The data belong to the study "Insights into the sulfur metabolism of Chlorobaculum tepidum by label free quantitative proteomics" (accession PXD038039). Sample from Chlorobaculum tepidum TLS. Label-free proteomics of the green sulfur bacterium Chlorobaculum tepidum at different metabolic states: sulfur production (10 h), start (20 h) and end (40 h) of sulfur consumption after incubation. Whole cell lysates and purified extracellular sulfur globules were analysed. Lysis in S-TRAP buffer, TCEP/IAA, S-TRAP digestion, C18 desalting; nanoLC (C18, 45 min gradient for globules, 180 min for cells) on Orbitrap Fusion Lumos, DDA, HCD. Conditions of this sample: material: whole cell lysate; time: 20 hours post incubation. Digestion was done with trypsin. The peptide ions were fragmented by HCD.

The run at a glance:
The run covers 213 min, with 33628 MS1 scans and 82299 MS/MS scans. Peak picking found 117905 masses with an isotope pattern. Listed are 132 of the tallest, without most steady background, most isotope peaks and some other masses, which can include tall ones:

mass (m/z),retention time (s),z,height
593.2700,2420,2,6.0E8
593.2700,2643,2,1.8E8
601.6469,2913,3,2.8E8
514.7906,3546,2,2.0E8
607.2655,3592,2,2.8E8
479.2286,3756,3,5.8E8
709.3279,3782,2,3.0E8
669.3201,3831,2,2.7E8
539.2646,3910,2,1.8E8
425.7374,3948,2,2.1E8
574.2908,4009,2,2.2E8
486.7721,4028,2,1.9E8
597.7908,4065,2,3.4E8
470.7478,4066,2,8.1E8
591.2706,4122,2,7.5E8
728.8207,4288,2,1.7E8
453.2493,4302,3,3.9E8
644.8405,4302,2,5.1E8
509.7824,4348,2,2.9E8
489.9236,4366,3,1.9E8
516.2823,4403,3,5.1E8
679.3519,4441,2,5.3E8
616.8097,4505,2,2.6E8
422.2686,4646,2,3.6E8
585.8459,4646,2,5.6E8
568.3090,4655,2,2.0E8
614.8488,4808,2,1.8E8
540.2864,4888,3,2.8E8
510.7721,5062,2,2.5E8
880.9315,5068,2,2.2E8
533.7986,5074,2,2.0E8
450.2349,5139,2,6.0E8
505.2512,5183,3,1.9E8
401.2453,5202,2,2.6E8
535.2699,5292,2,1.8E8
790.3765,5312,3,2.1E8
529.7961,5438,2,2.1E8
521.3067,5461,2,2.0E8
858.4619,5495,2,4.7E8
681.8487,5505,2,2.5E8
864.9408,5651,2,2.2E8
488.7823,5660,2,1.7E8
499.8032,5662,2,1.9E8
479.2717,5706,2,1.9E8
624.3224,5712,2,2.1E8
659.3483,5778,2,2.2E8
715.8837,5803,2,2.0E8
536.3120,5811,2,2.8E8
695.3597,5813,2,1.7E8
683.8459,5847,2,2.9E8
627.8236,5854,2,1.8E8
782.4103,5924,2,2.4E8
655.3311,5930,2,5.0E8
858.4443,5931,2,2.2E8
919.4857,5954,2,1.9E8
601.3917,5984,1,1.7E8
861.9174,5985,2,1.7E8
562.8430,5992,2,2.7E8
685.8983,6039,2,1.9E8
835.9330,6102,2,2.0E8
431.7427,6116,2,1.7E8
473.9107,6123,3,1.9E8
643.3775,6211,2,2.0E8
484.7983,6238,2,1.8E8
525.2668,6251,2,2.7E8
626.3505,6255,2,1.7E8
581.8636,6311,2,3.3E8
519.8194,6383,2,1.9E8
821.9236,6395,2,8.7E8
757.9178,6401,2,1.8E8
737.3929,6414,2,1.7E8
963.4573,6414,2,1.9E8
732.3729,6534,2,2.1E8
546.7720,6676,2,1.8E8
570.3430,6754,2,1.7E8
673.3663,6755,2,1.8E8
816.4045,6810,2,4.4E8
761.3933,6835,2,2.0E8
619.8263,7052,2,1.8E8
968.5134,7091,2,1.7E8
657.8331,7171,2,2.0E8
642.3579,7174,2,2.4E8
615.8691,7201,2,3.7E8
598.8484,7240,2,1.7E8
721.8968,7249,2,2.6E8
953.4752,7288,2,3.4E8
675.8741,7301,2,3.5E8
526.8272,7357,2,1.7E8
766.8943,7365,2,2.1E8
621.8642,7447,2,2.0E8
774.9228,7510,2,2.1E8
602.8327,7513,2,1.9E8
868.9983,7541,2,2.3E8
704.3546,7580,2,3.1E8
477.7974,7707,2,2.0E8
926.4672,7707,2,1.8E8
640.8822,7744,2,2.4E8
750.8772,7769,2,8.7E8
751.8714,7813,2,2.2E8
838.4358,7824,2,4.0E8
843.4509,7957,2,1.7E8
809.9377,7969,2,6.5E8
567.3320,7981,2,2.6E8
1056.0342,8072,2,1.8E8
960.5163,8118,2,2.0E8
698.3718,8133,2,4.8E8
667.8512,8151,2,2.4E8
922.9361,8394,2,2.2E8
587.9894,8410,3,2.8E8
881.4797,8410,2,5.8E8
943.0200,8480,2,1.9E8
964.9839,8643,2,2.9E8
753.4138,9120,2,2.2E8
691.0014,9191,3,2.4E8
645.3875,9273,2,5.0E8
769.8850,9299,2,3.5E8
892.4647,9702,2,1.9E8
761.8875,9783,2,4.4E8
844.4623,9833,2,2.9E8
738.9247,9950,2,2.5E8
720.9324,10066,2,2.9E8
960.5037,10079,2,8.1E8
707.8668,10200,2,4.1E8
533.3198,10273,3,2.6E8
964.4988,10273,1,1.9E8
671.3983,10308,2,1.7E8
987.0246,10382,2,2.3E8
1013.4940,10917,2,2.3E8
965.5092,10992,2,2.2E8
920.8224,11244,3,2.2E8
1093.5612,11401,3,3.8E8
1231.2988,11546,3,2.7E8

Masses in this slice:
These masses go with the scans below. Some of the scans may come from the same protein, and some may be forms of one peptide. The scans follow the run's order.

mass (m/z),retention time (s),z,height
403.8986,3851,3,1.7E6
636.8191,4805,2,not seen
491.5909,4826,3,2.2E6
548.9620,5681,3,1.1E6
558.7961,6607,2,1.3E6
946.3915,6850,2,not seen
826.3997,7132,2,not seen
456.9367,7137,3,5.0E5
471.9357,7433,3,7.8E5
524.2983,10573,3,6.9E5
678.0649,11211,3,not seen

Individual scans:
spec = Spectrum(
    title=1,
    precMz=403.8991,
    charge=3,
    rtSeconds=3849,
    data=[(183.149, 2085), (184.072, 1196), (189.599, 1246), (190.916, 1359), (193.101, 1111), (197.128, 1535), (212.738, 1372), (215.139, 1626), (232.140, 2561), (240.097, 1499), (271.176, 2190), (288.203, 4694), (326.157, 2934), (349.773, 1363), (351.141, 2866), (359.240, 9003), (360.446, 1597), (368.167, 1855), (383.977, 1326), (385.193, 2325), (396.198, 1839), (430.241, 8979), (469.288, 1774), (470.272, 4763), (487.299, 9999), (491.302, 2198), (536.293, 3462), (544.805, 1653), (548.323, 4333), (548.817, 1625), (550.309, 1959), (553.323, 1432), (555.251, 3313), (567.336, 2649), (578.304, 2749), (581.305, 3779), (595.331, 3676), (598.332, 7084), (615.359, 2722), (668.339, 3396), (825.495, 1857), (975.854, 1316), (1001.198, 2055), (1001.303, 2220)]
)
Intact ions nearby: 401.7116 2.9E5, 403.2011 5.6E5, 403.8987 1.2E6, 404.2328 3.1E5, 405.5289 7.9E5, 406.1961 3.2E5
Peak annotations: 288.203 (y2); 359.240 (y3); 487.299 (y4); 615.359 (y5); 825.495 (y7); 491.302 (y8++); 548.323 (y9++); 385.193 (b3); 193.101 (b3++); 595.331 (b5); 271.176 (y2-NH3); 469.288 (y4-H2O); 470.272 (y4-NH3); 598.332 (y5-NH3); 368.167 (b3-NH3); 578.304 (b5-NH3); 567.336 (a5)
Best match: NNRPLQQALR (high, 99%)

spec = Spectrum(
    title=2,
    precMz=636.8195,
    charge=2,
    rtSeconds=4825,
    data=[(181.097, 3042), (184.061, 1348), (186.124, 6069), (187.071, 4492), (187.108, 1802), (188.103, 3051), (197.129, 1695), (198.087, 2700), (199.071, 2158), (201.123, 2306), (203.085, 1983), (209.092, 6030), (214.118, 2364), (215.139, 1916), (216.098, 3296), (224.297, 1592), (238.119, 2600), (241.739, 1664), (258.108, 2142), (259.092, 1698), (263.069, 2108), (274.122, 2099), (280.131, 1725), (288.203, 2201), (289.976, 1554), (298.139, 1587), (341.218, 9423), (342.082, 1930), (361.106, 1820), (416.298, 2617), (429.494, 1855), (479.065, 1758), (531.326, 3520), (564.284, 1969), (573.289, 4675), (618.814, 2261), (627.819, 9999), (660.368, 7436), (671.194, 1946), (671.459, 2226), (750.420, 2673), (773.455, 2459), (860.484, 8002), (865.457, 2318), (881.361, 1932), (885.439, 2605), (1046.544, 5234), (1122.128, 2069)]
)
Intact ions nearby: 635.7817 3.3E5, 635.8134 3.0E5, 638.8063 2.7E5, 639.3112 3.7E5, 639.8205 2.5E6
Peak annotations: 288.203 (y2); 416.298 (y3); 531.326 (y4); 660.368 (y5); 773.455 (y6); 860.484 (y7); 1046.544 (y9); 209.092 (b2-H2O); 627.819 (p-H2O++)
Best match: EPGESLEDKIR (fairly high, 90%)

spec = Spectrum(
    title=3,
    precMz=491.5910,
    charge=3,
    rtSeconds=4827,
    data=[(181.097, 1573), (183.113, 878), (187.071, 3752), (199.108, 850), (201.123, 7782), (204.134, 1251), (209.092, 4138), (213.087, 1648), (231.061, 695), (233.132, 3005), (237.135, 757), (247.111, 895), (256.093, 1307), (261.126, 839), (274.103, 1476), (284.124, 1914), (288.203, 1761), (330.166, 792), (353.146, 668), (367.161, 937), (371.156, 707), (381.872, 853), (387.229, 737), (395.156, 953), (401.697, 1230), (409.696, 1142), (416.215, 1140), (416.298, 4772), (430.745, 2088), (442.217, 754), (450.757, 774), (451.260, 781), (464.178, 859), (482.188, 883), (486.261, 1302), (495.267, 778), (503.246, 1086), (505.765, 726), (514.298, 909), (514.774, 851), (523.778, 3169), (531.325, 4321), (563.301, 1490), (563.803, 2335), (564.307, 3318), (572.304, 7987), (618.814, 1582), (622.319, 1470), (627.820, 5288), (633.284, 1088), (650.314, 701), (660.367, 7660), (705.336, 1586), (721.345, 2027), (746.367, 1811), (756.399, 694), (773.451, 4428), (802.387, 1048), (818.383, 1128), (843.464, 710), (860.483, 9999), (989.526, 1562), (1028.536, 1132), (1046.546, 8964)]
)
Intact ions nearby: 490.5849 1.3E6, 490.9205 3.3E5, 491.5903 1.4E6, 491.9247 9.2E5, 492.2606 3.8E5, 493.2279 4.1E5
Compared with scan 2, this peptide measures about 200.13 Da heavier. Recurring here: that scan's y2, y3, y4, y5, y6, y7 and y9.
Peak annotations: 288.203 (y2); 416.298 (y3); 531.325 (y4); 660.367 (y5); 773.451 (y6); 387.229 (y6++); 860.483 (y7); 430.745 (y7++); 989.526 (y8); 495.267 (y8++); 1046.546 (y9); 523.778 (y9++); 572.304 (y10++); 381.872 (y10+++); 201.123 (b2); 330.166 (b3); 514.298 (y4-NH3); 843.464 (y7-NH3); 486.261 (y8-H2O++); 1028.536 (y9-H2O); 514.774 (y9-H2O++); 563.301 (y10-H2O++); 627.820 (y11-H2O++); 183.113 (b2-H2O); 187.071 (internal GE); 256.093 (internal GES-H2O); 274.103 (internal GES); 284.124 (internal EPG); 371.156 (internal PGES)
Best match: TVEPGESLEDKIR (high, 99%)

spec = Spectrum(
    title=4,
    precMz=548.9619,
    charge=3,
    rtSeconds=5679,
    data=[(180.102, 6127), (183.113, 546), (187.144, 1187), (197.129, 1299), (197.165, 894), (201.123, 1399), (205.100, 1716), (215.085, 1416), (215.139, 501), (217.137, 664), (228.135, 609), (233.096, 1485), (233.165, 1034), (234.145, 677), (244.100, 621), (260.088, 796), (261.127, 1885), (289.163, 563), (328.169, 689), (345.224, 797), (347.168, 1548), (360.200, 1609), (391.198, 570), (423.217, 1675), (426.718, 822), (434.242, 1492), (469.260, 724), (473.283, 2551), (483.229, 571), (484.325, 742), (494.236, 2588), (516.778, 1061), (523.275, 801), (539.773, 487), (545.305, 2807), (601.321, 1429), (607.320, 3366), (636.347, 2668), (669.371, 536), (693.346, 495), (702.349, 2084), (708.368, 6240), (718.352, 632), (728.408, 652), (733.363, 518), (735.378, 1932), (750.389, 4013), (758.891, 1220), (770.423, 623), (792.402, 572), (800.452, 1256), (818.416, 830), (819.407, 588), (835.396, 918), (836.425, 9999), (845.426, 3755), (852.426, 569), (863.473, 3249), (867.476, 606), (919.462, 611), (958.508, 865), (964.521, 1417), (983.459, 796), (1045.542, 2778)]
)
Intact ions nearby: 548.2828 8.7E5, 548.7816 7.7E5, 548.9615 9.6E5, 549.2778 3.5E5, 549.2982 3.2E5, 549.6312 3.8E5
Peak annotations: 345.224 (y3); 545.305 (y5); 708.368 (y6); 845.426 (y7); 423.217 (y7++); 958.508 (y8); 1045.542 (y9); 523.275 (y9++); 601.321 (y11++); 702.349 (y13++); 758.891 (y14++); 800.452 (b8); 469.260 (b9++); 693.346 (y13-H2O++); 260.088 (internal SDG)
Best match: KLSDGVSLHYAEVAR (high, 99%)
Apparently also in the isolation window: MTLNYLANR, charge 2, m/z 548.28; its peaks: 233.096 (b2); 289.163 (y2); 360.200 (y3); 473.283 (y4); 636.347 (y5); 750.389 (y6); 863.473 (y7); 964.521 (y8)

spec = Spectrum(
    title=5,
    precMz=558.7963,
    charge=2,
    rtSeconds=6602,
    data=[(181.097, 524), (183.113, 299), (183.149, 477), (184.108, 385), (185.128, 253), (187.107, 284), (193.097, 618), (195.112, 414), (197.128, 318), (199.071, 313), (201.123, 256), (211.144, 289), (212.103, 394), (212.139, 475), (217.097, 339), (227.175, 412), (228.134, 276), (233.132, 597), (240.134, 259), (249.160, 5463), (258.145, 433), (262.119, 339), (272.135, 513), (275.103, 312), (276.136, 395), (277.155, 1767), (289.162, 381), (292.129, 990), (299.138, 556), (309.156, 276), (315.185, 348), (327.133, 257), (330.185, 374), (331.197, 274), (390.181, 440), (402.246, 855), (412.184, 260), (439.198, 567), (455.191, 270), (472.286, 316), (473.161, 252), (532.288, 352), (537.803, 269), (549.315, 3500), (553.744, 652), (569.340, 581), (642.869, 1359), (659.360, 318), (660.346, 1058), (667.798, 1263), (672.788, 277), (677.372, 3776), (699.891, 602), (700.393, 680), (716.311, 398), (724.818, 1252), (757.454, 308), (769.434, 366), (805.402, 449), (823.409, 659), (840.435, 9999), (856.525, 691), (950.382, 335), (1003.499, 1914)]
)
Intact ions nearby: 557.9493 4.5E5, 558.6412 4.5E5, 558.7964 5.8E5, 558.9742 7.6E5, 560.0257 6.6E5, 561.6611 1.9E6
Peak annotations: 289.162 (y2); 402.246 (y3); 549.315 (y4); 677.372 (y5); 840.435 (y6); 1003.499 (y7); 277.155 (b2); 272.135 (y2-NH3); 532.288 (y4-NH3); 660.346 (y5-NH3); 823.409 (y6-NH3); 249.160 (a2); 228.134 (internal LN); 276.136 (internal QF); 292.129 (internal YQ); 299.138 (internal YY-CO); 327.133 (internal YY); 439.198 (internal YQF); 455.191 (internal YYQ)
Best match: LYYQFLNR (high, 99%)

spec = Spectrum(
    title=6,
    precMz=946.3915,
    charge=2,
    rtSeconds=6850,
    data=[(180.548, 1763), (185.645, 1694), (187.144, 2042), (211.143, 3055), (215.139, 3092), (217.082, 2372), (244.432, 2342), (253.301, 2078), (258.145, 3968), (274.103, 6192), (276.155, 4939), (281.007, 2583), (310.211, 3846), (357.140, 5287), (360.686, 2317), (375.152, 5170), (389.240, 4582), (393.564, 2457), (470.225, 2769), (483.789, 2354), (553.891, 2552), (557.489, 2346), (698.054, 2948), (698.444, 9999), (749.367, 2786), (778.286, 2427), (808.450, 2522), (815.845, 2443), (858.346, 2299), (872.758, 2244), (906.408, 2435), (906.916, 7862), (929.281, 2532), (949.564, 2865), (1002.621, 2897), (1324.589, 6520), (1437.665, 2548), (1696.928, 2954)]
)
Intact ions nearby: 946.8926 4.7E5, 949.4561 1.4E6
Peak annotations: nothing assigned
Best match: none found

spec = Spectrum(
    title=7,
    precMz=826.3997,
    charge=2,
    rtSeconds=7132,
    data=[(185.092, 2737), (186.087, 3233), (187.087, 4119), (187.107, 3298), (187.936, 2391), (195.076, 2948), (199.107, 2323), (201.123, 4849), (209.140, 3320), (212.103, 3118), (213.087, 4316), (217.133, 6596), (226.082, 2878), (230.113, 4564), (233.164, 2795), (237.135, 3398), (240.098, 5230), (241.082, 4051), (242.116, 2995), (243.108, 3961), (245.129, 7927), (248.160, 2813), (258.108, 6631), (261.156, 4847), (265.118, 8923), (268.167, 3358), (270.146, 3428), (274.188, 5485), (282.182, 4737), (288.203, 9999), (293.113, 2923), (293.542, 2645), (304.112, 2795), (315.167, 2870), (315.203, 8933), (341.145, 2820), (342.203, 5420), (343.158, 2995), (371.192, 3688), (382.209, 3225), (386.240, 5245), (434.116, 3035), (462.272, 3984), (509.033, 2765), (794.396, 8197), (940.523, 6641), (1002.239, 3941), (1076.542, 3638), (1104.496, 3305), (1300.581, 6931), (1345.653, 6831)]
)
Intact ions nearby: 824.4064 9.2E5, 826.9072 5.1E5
Peak annotations: nothing assigned
Best match: not identified

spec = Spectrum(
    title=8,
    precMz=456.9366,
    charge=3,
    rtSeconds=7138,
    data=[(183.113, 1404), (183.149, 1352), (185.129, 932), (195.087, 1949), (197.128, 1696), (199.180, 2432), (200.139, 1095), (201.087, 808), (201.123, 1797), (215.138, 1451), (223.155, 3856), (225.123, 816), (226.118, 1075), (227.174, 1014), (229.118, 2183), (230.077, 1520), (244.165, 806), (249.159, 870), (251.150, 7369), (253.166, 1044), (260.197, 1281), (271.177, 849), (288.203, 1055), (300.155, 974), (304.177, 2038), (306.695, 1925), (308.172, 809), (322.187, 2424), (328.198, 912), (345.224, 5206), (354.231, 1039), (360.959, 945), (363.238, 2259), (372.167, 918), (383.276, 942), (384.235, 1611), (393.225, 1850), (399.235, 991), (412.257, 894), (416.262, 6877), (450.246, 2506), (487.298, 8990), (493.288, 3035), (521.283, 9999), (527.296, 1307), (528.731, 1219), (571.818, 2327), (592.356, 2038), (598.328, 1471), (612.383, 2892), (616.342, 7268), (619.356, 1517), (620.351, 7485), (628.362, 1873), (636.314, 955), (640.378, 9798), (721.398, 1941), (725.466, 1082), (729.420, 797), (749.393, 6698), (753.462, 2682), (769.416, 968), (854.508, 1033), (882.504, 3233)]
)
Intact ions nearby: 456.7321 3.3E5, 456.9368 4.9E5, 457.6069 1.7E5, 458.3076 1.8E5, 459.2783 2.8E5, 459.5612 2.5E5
Peak annotations: 288.203 (y2); 345.224 (y3); 416.262 (y4); 487.298 (y5); 616.342 (y6); 729.420 (y7); 571.818 (y10++); 628.362 (y11++); 227.174 (b2); 383.276 (b3); 640.378 (b5); 753.462 (b6); 882.504 (b7); 271.177 (y2-NH3); 328.198 (y3-NH3); 399.235 (y4-NH3); 598.328 (y6-H2O); 619.356 (y11-H2O++); 199.180 (a2); 612.383 (a5); 725.466 (a6); 854.508 (a7); 527.296 (internal LRQE)
Best match: LLRQELEAAGIR (high, 99%)

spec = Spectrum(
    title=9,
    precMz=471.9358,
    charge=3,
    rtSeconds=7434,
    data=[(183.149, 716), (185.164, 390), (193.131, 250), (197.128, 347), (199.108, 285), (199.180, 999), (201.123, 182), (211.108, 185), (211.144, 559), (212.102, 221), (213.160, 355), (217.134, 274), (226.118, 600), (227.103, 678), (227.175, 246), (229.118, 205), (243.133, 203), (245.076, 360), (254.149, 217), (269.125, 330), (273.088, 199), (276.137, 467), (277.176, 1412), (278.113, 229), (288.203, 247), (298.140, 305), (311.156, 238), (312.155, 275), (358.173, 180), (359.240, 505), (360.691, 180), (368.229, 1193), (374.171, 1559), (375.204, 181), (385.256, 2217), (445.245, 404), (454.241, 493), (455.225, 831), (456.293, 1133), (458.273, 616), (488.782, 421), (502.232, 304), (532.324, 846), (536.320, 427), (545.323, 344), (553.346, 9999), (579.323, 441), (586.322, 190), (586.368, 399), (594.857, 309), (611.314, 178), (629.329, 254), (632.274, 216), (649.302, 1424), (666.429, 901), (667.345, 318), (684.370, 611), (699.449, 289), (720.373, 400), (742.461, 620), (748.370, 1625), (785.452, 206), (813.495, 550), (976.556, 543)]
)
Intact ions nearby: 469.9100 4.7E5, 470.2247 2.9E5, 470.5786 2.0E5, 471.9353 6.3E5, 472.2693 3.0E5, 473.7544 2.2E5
Peak annotations: 288.203 (y2); 385.256 (y3); 193.131 (y3++); 456.293 (y4); 553.346 (y5); 277.176 (y5++); 666.429 (y6); 276.137 (b2); 502.232 (b4); 649.302 (b5); 748.370 (b6); 368.229 (y3-NH3); 536.320 (y5-NH3); 632.274 (b5-NH3); 684.370 (b6-CH4SO); 720.373 (a6); 183.149 (internal LP-CO); 185.164 (internal VL-CO); 199.108 (internal PE-CO); 211.144 (internal LP); 213.160 (internal VL); 227.103 (internal PE); 374.171 (internal PEF); 586.322 (internal PEFVL)
Best match: M[Oxidation]KPEFVLPAPIR (high, 99%)
Apparently also in the isolation window: LIVLYNIKPSVR, charge 3, m/z 472.30; its peaks: 227.175 (b2); 458.273 (y4); 586.368 (y5); 699.449 (y6); 813.495 (y7); 976.556 (y8)

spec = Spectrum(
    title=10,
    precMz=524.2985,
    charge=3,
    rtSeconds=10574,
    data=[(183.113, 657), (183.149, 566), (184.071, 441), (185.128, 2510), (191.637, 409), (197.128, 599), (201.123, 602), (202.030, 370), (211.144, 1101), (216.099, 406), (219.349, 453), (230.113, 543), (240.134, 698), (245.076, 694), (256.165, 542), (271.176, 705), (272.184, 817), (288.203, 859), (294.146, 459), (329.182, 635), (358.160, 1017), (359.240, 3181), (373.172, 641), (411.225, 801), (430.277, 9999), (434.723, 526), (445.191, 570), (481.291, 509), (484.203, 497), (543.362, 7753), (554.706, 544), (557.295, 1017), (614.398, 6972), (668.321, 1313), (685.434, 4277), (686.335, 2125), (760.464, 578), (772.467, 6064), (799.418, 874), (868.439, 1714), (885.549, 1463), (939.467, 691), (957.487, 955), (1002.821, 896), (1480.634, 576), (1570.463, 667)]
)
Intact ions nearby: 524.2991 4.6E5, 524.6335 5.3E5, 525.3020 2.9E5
Peak annotations: 288.203 (y2); 359.240 (y3); 430.277 (y4); 543.362 (y5); 272.184 (y5++); 614.398 (y6); 685.434 (y7); 772.467 (y8); 885.549 (y9); 185.128 (b2); 329.182 (b4); 557.295 (b6); 686.335 (b7); 799.418 (b8); 957.487 (b10); 271.176 (y2-NH3); 668.321 (b7-H2O); 868.439 (b9-H2O); 183.113 (internal SL-H2O); 201.123 (internal SL); 216.099 (internal AGS); 230.113 (internal SAA); 245.076 (internal DE); 256.165 (internal AAI); 358.160 (internal LDE); 373.172 (internal GSLD); 445.191 (internal SLDE)
Best match: LAGSLDELSAAIAALR (high, 99%)

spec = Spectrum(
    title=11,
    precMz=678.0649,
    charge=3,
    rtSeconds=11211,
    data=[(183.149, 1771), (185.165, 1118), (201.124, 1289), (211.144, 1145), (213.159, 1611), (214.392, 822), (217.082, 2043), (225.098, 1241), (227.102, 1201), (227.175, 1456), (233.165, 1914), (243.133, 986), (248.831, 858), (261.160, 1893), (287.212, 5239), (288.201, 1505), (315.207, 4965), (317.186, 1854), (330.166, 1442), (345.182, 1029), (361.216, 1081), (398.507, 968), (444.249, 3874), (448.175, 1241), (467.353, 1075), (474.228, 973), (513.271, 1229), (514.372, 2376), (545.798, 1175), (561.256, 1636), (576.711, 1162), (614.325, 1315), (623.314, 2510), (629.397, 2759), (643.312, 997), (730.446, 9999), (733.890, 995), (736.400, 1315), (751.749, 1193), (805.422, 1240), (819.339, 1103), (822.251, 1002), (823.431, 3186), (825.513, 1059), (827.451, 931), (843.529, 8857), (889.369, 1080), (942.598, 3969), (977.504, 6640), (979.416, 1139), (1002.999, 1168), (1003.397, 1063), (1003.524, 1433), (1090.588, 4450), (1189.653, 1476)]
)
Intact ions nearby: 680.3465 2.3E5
Peak annotations: 288.201 (y2); 514.372 (y4); 629.397 (y5); 730.446 (y6); 843.529 (y7); 942.598 (y8); 623.314 (b6); 736.400 (b7); 823.431 (b8); 977.504 (b10); 1090.588 (b11); 545.798 (b11++); 1189.653 (b12); 825.513 (y7-H2O); 805.422 (b8-H2O); 185.165 (internal LV-CO); 201.124 (internal LS); 213.159 (internal LV); 217.082 (internal TD); 227.175 (internal LL); 243.133 (internal EL); 330.166 (internal ELS)
Best match: SVGIHELSPGLVLTDLLLR (high, 99%)

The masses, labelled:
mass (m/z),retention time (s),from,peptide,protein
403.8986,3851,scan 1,NNRPLQQALR,sbcD
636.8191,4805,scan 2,EPGESLEDKIR,sbcD
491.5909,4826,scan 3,TVEPGESLEDKIR,sbcD
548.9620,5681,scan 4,KLSDGVSLHYAEVAR,sbcD
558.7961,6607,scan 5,LYYQFLNR,sbcD
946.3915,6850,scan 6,not assigned,-
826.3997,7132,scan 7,not assigned,-
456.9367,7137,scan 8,LLRQELEAAGIR,"Oxidoreductase, short chain dehydrogenase/reductase family (Q8KDB1)"
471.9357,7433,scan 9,M[Oxidation]KPEFVLPAPIR,glgE
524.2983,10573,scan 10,LAGSLDELSAAIAALR,sbcD
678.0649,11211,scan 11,SVGIHELSPGLVLTDLLLR,"Oxidoreductase, short chain dehydrogenase/reductase family (Q8KDB1)"

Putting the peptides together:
- Scans 1, 2, 3, 4, 5 and 10: 6 peptides of Nuclease SbcCD subunit D (sbcD, Q8KDA6). These scans cover residues 64-71, 149-176, 296-311 and 352-361 of its 419 residues.
- Scans 8 and 11: 2 peptides of Oxidoreductase, short chain dehydrogenase/reductase family (CT1143, Q8KDB1). These scans cover residues 177-207 of its 278 residues.